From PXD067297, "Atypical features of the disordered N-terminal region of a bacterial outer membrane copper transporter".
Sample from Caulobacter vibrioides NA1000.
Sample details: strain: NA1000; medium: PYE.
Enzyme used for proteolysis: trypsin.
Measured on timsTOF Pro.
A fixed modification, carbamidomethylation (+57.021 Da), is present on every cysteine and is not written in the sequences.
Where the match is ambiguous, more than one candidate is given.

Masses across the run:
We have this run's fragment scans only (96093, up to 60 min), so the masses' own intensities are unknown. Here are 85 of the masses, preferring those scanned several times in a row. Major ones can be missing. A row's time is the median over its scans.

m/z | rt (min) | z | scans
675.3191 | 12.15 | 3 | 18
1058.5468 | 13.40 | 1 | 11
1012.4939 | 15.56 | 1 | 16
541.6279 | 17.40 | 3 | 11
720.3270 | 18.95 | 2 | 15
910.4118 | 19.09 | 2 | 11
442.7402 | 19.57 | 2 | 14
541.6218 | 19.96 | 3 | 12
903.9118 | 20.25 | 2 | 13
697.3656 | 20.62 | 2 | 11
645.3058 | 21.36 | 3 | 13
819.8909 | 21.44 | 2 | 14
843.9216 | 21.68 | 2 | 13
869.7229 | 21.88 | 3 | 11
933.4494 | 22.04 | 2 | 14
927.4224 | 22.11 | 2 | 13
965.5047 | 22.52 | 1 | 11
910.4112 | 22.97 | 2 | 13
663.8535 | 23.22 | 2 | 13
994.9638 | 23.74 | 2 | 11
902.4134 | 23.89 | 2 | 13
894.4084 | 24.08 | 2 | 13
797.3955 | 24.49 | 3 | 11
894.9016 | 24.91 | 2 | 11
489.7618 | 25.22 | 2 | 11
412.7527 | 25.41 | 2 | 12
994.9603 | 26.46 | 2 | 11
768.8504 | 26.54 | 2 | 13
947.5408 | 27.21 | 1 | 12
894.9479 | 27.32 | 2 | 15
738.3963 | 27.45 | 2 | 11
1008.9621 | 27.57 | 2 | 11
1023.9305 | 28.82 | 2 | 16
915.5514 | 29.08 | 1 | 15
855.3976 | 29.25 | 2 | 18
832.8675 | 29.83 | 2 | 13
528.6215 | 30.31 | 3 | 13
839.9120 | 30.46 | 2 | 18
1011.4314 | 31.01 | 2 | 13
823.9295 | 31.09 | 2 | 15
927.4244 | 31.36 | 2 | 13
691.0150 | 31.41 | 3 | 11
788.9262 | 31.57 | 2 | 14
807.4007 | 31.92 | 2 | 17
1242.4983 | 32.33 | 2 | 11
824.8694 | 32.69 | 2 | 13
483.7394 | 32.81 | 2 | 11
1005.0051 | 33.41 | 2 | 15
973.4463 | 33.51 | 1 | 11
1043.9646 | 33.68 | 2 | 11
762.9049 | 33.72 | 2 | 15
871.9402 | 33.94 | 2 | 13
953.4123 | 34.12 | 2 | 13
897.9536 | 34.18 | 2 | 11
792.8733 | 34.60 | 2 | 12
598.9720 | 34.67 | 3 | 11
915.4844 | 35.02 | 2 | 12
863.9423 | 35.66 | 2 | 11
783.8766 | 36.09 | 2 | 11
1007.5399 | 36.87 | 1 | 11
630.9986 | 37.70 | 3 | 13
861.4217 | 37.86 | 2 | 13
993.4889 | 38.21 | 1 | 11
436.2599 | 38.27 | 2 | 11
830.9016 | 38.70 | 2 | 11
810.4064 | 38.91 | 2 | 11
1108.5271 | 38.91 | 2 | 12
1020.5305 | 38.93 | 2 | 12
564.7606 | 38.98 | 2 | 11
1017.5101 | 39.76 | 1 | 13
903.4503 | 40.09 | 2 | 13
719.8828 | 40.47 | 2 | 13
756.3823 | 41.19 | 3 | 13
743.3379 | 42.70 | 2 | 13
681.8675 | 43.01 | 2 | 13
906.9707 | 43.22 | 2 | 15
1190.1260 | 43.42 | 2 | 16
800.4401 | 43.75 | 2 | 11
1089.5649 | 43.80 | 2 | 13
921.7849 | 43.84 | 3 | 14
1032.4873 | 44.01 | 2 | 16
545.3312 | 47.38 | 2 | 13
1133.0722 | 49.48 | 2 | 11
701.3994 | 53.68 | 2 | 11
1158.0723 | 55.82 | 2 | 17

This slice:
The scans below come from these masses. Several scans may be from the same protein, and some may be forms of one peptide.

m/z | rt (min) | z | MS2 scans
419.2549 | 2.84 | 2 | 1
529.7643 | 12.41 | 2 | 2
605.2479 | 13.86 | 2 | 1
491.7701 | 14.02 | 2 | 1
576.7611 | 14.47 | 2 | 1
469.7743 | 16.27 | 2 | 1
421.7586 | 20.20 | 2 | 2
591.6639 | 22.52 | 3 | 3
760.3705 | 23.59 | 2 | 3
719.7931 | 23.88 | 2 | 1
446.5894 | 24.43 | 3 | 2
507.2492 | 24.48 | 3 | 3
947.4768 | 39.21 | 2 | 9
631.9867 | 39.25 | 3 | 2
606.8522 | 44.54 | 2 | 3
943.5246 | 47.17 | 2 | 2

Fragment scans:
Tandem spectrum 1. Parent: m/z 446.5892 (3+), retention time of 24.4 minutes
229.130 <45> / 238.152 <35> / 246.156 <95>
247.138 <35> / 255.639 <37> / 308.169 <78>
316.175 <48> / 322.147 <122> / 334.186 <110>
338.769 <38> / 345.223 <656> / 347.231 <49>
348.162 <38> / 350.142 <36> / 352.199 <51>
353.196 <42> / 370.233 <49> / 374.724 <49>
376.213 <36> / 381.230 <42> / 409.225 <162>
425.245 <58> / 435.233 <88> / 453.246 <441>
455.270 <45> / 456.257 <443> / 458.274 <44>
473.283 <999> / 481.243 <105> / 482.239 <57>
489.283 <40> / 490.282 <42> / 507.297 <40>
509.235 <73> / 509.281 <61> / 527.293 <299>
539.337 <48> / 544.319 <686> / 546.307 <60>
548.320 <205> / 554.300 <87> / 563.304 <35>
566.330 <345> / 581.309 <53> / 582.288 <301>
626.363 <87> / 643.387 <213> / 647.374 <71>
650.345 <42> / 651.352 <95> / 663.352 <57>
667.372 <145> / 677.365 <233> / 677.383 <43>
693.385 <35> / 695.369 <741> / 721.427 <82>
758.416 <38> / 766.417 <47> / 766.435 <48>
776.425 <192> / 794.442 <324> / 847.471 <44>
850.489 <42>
Fragment ions: 246.156 y2 +AR; 345.223 y3 +V; 473.283 y4 +Q; 544.319 y5 +A; 643.387 y6 +V; 352.199 b3 +LTH; 453.246 b4 +T; 566.330 b5 +L; 695.369 b6 +E; 794.442 b7 +V; 229.130 y2-NH3; 455.270 y4-H2O; 456.257 y4-NH3; 527.293 y5-NH3; 626.363 y6-NH3; 334.186 b3-H2O; 435.233 b4-H2O; 548.320 b5-H2O; 677.365 b6-H2O; 776.425 b7-H2O; 847.471 b8-H2O; 667.372 a6; 481.243 int(HTLE)
Interpretation: LTHTLEVAQVAR
Estimated confidence: 99%

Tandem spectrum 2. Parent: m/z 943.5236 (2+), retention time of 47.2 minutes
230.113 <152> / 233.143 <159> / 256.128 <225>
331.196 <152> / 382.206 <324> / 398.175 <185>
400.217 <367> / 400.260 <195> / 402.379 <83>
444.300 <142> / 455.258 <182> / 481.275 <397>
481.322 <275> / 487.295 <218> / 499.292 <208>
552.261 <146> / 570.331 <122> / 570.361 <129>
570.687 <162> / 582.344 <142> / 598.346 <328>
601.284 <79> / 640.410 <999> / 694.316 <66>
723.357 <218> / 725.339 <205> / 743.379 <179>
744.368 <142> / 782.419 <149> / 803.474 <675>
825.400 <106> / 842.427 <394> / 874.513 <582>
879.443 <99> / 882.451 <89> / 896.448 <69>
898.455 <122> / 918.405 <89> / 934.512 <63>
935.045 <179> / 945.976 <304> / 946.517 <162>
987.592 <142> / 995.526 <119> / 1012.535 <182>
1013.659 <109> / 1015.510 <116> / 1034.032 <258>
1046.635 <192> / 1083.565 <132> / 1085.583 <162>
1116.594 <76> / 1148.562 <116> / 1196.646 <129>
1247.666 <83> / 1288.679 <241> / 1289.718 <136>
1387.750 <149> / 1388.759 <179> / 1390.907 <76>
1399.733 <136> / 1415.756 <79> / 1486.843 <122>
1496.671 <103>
Fragment ions: 444.300 y4; 640.410 y6 +PV; 803.474 y7 +Y; 874.513 y8 +A; 987.592 y9 +L; 1288.679 y12 +DEG; 1387.750 y13 +V; 1486.843 y14 +V; 400.217 b4; 499.292 b5 +V; 598.346 b6 +V; 842.427 b8 +DE; 1012.535 b10 +GL; 1083.565 b11 +A; 382.206 b4-H2O; 481.275 b5-H2O; 825.400 b8-NH3; 570.361 a6; 934.512 precursor-H2O++; 230.113 int(QT); 1388.759 y13 13C
Interpretation: AVQTVVDEGLAYPVLVGR
Estimated confidence: 99%

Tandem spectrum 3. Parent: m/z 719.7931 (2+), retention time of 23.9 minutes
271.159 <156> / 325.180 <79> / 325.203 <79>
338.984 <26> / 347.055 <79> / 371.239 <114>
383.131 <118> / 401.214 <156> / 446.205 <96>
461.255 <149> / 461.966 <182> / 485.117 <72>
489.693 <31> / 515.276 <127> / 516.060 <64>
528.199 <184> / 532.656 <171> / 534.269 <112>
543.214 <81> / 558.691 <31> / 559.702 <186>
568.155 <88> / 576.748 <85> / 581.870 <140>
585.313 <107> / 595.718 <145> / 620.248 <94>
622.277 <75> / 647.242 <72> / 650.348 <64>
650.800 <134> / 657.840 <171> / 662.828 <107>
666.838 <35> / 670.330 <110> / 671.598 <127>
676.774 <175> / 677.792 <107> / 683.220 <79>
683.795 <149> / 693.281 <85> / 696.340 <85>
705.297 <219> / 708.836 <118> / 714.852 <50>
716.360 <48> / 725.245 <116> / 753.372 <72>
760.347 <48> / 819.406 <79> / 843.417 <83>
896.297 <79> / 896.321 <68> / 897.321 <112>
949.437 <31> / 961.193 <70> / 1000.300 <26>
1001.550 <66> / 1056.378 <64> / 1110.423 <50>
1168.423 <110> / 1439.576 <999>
Fragment ions: -
Interpretation: none found

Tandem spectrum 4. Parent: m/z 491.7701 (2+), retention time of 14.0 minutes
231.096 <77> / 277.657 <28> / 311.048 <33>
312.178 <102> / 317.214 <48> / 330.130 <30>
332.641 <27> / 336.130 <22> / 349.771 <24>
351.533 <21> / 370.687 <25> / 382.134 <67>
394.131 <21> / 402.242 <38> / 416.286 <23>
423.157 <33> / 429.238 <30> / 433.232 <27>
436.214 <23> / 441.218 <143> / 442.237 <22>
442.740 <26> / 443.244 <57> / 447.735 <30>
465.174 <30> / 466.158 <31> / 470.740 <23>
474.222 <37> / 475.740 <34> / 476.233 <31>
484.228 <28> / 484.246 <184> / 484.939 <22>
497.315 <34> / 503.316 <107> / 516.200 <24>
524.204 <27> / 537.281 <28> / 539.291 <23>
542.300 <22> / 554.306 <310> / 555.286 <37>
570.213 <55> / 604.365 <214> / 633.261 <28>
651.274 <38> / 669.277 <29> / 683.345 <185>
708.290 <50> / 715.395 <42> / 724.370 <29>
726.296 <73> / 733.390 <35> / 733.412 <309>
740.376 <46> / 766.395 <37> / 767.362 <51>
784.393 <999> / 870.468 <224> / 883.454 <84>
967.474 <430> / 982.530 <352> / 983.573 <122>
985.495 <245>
Fragment ions: 312.178 y2 +HR; 441.218 y3 +E; 554.306 y4 +L; 277.657 y4++; 683.345 y5 +E; 784.393 y6 +T; 883.454 y7 +V; 442.237 y7++; 429.238 b4; 537.281 y4-NH3; 766.395 y6-H2O; 767.362 y6-NH3; 433.232 y7-H2O++; 982.530 precursor
Interpretation: VVTELEHR
Estimated confidence: 99%

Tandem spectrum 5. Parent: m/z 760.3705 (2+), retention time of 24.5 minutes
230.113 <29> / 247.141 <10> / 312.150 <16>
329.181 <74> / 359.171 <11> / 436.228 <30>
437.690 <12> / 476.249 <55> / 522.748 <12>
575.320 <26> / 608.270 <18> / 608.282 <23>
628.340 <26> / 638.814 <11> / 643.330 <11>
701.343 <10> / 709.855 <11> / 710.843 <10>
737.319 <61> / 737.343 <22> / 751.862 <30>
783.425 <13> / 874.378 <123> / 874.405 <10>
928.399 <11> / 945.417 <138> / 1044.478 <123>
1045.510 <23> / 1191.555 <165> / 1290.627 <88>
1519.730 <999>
Fragment ions: 436.228 y3 +NFR; 608.282 y5 +GD; 737.319 y6 +E; 874.378 y7 +H; 437.690 y7++; 945.417 y8 +A; 1044.478 y9 +V; 522.748 y9++; 1191.555 y10 +F; 1290.627 y11 +V; 709.855 y12++ +Q; 230.113 b2 +TQ; 329.181 b3 +V; 476.249 b4 +F; 575.320 b5 +V; 783.425 b7 +AH; 928.399 y8-NH3; 701.343 y12-NH3++; 312.150 b3-NH3; 628.340 b6-H2O; 751.862 precursor-NH3++; 1519.730 precursor; 247.141 int(VF)
Interpretation: TQVFVAHEGDNFR
Estimated confidence: 99%

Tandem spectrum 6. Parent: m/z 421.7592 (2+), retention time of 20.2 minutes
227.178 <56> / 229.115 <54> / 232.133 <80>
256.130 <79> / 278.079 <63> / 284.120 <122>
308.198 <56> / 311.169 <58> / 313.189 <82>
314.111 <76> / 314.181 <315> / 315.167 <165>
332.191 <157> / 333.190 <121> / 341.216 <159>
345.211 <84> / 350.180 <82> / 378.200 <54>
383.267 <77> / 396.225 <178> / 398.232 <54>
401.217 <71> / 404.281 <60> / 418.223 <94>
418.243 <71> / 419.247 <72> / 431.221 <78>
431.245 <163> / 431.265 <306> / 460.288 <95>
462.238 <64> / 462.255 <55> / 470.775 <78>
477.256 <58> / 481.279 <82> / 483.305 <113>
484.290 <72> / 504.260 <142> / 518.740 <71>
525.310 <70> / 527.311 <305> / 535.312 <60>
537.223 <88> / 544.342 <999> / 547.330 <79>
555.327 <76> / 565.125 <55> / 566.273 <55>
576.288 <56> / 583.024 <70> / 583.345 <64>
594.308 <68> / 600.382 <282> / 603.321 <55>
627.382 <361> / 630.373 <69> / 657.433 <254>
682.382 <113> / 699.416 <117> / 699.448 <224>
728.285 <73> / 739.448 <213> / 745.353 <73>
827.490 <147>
Fragment ions: 332.191 y3 +QGK; 431.265 y4 +V; 544.342 y5 +L; 657.433 y6 +L; 314.181 y3-H2O; 315.167 y3-NH3; 527.311 y5-NH3; 341.216 int(LVQ)
Interpretation: NALLVQGK
Estimated confidence: 99%

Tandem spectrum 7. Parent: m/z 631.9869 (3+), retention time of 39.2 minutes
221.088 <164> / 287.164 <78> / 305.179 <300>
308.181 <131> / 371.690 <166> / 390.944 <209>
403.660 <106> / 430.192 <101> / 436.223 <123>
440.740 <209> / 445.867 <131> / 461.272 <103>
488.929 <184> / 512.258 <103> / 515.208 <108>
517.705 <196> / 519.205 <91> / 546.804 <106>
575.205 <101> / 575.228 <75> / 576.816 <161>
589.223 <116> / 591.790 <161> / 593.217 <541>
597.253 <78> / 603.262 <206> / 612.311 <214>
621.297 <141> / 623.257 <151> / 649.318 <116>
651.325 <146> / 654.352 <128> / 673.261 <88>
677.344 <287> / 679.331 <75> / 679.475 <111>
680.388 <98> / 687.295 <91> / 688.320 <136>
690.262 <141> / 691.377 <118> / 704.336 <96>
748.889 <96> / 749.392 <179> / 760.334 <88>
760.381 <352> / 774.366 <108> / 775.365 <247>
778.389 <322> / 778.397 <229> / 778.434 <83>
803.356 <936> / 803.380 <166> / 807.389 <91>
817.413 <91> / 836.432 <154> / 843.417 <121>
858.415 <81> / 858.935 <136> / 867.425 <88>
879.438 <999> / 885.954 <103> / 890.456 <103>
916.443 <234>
Fragment ions: 305.179 y3 +GTK; 461.272 y5 +GV; 677.344 y7 +TD; 778.397 y8 +T; 879.438 y9 +T; 593.217 b6; 690.262 b7 +P; 803.356 b8 +L; 916.443 b9 +L; 760.381 y8-H2O; 867.425 y17-H2O++; 575.205 b6-H2O
Interpretation: AAGYDDPLLVTTTDGVGTK
Estimated confidence: 99%

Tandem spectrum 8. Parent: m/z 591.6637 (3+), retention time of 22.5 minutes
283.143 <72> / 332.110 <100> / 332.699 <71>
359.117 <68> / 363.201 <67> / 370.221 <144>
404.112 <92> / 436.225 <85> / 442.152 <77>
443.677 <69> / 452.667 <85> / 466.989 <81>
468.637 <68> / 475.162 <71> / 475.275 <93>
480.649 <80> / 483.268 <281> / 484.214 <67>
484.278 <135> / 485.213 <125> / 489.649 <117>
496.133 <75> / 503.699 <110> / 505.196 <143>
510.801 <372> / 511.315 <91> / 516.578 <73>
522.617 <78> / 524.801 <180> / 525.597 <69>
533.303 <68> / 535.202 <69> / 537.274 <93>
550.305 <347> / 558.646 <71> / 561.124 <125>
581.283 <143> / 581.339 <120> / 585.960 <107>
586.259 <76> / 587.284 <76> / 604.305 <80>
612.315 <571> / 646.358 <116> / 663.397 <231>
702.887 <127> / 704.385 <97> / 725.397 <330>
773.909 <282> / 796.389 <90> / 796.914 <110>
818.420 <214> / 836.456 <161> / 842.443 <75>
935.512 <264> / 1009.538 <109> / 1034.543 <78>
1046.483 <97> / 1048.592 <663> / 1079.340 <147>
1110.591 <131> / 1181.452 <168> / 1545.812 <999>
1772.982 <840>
Fragment ions: 483.268 y4; 612.315 y5 +E; 725.397 y6 +I; 363.201 y6++; 1009.538 y10; 1110.591 y11 +T; 1545.812 y16; 558.646 y17+++ +K; 550.305 b6; 663.397 b7 +I; 935.512 b11; 1048.592 b12 +L; 524.801 b12++; 581.339 b13++ +I; 702.887 b15++ +EN; 646.358 b7-NH3; 1772.982 precursor
Interpretation: VKGGAHITGGGLIENPPR
Estimated confidence: 99%

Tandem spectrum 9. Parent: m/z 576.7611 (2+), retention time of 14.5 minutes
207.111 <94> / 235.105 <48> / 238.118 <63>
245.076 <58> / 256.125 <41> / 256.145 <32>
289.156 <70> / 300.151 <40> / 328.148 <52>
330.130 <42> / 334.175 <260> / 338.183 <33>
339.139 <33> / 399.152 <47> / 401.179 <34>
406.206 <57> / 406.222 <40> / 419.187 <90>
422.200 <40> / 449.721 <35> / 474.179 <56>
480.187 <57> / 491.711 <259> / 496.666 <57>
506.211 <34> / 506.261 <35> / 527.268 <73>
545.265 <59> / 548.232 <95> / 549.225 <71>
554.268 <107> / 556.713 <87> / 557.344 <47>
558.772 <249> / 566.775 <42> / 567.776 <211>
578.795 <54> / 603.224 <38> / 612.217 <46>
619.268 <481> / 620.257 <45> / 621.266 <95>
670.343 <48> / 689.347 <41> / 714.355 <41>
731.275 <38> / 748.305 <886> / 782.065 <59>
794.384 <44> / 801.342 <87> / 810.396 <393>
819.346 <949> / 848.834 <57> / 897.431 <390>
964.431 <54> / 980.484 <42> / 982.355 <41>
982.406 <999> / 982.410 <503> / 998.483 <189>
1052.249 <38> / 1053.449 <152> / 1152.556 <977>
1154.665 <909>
Fragment ions: 419.187 y3 +DER; 548.232 y4 +E; 619.268 y5 +A; 748.305 y6 +E; 819.346 y7 +A; 982.410 y8 +Y; 491.711 y8++; 1053.449 y9 +A; 334.175 b3 +VAY; 401.179 y3-H2O; 731.275 y6-NH3; 801.342 y7-H2O; 330.130 int(EAE)
Interpretation: VAYAEAEDER
Estimated confidence: 99%

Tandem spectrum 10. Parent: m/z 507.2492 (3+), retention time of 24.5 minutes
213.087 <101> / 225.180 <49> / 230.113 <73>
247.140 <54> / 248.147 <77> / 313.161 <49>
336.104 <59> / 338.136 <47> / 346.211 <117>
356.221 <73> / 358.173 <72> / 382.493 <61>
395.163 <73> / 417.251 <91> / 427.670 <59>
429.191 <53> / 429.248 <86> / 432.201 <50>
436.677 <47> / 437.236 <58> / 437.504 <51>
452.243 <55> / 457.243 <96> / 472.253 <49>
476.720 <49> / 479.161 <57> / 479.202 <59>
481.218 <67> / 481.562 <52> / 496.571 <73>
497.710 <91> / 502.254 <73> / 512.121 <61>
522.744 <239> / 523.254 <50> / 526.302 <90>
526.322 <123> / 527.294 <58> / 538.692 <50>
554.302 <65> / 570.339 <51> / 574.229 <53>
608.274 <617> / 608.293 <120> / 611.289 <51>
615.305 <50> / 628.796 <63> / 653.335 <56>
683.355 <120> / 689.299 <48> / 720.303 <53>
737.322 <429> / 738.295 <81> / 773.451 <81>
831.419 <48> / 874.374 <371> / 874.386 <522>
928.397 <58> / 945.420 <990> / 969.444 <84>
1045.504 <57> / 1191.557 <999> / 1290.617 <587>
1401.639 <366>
Same neutral mass as scan 5, in a different charge state and at about the same time. Shared peaks include that scan's b2, y5, y6, y7, y8, y9++, y10 and y11.
Fragment ions: 608.274 y5; 737.322 y6 +E; 874.386 y7 +H; 945.420 y8 +A; 522.744 y9++ +V; 1191.557 y10 +F; 1290.617 y11 +V; 230.113 b2 +TQ; 720.303 y6-NH3; 928.397 y8-NH3; 1401.639 y12-NH3; 213.087 b2-NH3; 346.211 int(VFV); 417.251 int(VFVA)
Interpretation: TQVFVAHEGDNFR
Estimated confidence: 99%

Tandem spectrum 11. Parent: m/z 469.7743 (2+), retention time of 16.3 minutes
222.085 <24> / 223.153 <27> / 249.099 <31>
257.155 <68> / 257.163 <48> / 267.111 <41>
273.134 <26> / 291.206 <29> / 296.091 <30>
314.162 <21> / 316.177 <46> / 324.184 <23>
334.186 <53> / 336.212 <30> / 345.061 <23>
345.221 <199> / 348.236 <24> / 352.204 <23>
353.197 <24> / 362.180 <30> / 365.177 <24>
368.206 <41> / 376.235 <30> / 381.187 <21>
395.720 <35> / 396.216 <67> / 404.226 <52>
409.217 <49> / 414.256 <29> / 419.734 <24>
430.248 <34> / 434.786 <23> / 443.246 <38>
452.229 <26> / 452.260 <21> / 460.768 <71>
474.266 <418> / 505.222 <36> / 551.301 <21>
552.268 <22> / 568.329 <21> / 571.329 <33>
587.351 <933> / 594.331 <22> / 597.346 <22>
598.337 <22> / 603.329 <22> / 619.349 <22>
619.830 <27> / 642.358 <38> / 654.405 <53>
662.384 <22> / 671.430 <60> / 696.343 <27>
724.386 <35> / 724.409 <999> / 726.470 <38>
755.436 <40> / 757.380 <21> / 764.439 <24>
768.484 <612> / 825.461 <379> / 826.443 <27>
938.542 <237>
Fragment ions: 345.221 y3 +AVR; 474.266 y4 +E; 587.351 y5 +L; 724.409 y6 +H; 825.461 y7 +T; 352.204 b3 +LTH; 594.331 b5 +LE; 764.439 b7 +AV; 257.163 y2-NH3; 404.226 y7-H2O++; 334.186 b3-H2O; 324.184 b6-H2O++; 460.768 precursor-H2O++; 938.542 precursor
Interpretation: LTHLEAVR
Estimated confidence: 99%

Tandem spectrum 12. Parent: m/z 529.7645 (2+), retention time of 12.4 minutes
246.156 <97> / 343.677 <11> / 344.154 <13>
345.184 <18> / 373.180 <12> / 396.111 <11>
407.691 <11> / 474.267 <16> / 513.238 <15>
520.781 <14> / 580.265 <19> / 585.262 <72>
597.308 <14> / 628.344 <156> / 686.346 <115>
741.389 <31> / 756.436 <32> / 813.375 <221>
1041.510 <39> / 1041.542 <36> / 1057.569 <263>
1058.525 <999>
Fragment ions: 246.156 y2 +AR; 474.267 y4 +LD; 686.346 y6 +PD; 343.677 y6++; 373.180 b3 +SER; 585.262 b5 +PD; 813.375 b7 +LD; 344.154 y3-NH3; 345.184 a3; 1058.525 precursor
Interpretation: SERPDLDAR
Estimated confidence: 90%

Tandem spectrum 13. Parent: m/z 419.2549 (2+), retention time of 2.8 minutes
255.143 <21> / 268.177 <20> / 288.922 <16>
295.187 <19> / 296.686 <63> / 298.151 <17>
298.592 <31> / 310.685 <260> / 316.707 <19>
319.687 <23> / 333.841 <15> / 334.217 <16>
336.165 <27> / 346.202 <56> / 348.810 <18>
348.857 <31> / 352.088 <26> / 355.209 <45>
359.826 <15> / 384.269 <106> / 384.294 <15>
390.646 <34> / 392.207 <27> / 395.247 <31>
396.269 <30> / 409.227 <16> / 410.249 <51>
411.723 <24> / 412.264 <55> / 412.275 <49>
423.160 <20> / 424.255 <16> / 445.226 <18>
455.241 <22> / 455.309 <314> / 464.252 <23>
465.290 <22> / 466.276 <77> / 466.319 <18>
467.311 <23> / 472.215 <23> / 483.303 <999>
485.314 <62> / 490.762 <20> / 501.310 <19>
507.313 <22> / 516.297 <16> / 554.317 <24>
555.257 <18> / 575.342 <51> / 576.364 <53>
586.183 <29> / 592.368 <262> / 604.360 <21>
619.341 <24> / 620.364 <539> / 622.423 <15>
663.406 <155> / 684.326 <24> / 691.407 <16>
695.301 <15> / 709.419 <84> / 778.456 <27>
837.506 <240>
Fragment ions: 355.209 y3 +HAK; 412.264 b4; 483.303 b5 +A; 620.364 b6 +H; 310.685 b6++; 691.407 b7 +A; 346.202 b7++; 295.187 b3-H2O; 465.290 b5-H2O; 466.276 b5-NH3; 384.269 a4; 455.309 a5; 592.368 a6; 663.406 a7; 410.249 precursor-H2O++; 837.506 precursor
Interpretation: RGVVAHAK
Estimated confidence: 75%

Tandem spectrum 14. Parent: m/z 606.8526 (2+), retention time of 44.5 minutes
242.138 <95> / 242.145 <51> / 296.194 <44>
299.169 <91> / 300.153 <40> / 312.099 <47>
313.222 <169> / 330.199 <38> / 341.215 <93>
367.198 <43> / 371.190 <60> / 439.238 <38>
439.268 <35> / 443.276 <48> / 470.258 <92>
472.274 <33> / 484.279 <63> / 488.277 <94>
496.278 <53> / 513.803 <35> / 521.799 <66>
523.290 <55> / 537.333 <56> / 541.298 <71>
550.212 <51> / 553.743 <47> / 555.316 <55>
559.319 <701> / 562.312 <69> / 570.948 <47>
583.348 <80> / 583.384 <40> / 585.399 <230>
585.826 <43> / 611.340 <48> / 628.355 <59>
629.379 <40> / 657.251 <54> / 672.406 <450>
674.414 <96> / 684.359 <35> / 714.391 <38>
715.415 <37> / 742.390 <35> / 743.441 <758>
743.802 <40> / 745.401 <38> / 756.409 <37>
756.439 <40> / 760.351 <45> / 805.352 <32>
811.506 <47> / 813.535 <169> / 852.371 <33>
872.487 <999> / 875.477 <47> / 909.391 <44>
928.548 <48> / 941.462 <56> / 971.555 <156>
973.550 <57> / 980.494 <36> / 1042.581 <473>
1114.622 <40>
Fragment ions: 488.277 y4; 559.319 y5 +A; 672.406 y6 +I; 743.441 y7 +A; 872.487 y8 +E; 971.555 y9 +V; 1042.581 y10 +A; 521.799 y10++; 341.215 b4; 470.258 b5 +E; 541.298 b6 +A; 523.290 b6-H2O; 313.222 a4; 300.153 int(AVE); 371.190 int(AAVE)
Interpretation: VAAVEAIAELAR
Estimated confidence: 99%

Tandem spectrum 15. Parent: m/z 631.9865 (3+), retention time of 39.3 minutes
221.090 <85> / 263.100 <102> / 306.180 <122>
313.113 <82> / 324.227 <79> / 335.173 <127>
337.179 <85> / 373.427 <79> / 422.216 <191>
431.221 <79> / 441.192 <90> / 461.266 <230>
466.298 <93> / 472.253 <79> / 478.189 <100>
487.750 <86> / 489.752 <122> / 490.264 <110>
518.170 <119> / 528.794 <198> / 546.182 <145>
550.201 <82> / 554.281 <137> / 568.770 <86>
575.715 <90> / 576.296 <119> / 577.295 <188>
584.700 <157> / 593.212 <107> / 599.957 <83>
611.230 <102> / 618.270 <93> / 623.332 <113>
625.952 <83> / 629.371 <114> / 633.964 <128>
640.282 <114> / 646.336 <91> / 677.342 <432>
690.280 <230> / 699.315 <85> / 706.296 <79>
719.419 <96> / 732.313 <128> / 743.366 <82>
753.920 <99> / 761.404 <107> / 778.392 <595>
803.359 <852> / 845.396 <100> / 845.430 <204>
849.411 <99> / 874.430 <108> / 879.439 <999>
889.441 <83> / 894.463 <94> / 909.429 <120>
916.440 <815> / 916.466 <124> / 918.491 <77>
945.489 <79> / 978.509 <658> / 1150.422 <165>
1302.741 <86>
The same precursor as scan 7 and at about the same time. The peaks in common include that scan's b6, b8, b9, y5, y7, y8 and y9.
Fragment ions: 461.266 y5; 576.296 y6 +D; 677.342 y7 +T; 778.392 y8 +T; 879.439 y9 +T; 978.509 y10 +V; 489.752 y10++; 478.189 b5; 593.212 b6 +D; 690.280 b7 +P; 803.359 b8 +L; 916.440 b9 +L; 431.221 y9-H2O++; 221.090 int(GY); 324.227 int(PLL)
Interpretation: AAGYDDPLLVTTTDGVGTK
Estimated confidence: 99%

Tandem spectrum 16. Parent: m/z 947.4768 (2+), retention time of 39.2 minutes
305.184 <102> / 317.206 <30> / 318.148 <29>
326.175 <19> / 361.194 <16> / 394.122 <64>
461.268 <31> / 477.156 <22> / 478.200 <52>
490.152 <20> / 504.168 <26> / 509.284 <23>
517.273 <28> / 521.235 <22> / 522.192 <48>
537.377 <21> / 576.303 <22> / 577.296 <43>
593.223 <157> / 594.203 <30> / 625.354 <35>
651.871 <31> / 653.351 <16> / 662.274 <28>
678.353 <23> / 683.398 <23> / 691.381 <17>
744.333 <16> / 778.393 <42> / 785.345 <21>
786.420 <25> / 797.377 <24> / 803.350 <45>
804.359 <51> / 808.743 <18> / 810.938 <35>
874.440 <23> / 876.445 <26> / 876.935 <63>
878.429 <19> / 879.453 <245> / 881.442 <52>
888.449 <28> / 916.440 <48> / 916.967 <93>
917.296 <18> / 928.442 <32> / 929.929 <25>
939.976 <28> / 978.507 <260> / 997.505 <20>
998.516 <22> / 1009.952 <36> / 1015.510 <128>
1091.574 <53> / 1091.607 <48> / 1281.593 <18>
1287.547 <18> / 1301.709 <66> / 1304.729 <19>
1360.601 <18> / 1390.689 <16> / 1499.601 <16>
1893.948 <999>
The same neutral mass as scan 7, at another charge and at about the same time. Shared peaks include that scan's b6, b8, b9, y3, y5, y8 and y9.
Fragment ions: 305.184 y3 +GTK; 461.268 y5 +GV; 576.303 y6 +D; 778.393 y8 +TT; 879.453 y9 +T; 978.507 y10 +V; 1091.607 y11 +L; 1301.709 y13 +PL; 876.445 y17++; 478.200 b5; 593.223 b6 +D; 803.350 b8 +PL; 916.440 b9 +L; 1015.510 b10 +V; 785.345 b8-H2O; 997.505 b10-H2O; 888.449 a9; 1893.948 precursor; 326.175 int(DPL); 998.516 b10-H2O 13C
Interpretation: AAGYDDPLLVTTTDGVGTK
Estimated confidence: 99%

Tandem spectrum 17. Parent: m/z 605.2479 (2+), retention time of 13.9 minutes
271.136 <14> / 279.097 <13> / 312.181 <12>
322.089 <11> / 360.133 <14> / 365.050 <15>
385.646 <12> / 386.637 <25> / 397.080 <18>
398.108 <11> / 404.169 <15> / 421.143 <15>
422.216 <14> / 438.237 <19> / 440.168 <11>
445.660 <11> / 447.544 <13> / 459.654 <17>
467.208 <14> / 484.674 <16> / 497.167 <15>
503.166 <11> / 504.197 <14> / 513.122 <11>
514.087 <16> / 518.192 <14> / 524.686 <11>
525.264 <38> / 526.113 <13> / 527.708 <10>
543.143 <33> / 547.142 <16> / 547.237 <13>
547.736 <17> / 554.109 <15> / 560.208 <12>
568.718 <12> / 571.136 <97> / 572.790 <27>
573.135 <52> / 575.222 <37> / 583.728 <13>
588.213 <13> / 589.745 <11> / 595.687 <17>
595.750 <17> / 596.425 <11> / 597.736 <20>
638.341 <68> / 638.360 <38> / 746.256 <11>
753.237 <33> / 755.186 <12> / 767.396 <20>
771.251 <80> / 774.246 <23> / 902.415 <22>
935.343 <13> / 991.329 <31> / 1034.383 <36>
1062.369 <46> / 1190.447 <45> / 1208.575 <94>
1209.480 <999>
Fragment ions: -
Interpretation: no peptide assigned

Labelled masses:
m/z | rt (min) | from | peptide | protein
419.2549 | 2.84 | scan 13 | RGVVAHAK (uncertain) | rplT, if the peptide is right
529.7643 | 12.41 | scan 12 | SERPDLDAR | CCNA_02087
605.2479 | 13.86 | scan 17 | no label | -
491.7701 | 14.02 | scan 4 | VVTELEHR | CCNA_02087
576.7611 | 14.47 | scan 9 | VAYAEAEDER | NADP-dependent malic enzyme (A0A0H3CCV7)
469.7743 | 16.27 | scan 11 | LTHLEAVR | CCNA_02087
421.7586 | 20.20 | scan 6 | NALLVQGK | NADP-dependent malic enzyme (A0A0H3CCV7)
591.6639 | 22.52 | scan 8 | VKGGAHITGGGLIENPPR | purM
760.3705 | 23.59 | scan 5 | TQVFVAHEGDNFR | CCNA_02087
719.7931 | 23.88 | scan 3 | no label | -
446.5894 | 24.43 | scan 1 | LTHTLEVAQVAR | CCNA_02087
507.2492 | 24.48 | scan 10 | TQVFVAHEGDNFR | CCNA_02087
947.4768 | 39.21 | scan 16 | AAGYDDPLLVTTTDGVGTK | purM
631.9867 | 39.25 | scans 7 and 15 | AAGYDDPLLVTTTDGVGTK | purM
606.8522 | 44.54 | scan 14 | VAAVEAIAELAR | NADP-dependent malic enzyme (A0A0H3CCV7)
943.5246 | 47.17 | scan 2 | AVQTVVDEGLAYPVLVGR | NADP-dependent malic enzyme (A0A0H3CCV7)

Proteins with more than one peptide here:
- Scans 1, 4, 5, 10, 11 and 12: 5 peptides of Deoxyguanosinetriphosphate triphosphohydrolase-like protein (CCNA_02087, B8GX62). These scans cover residues 56-68, 71-82, 136-143 and 243-259 of its 394 residues.
- Scans 2, 6, 9 and 14: 4 peptides of NADP-dependent malic enzyme (CCNA_02704, A0A0H3CCV7). These scans cover residues 176-183, 344-355, 444-453 and 457-474 of its 758 residues.
- Scans 7, 8, 15 and 16: 2 peptides of Phosphoribosylformylglycinamidine cyclo-ligase (purM, A0A0H3C924). These scans cover residues 54-72 and 247-264 of its 341 residues.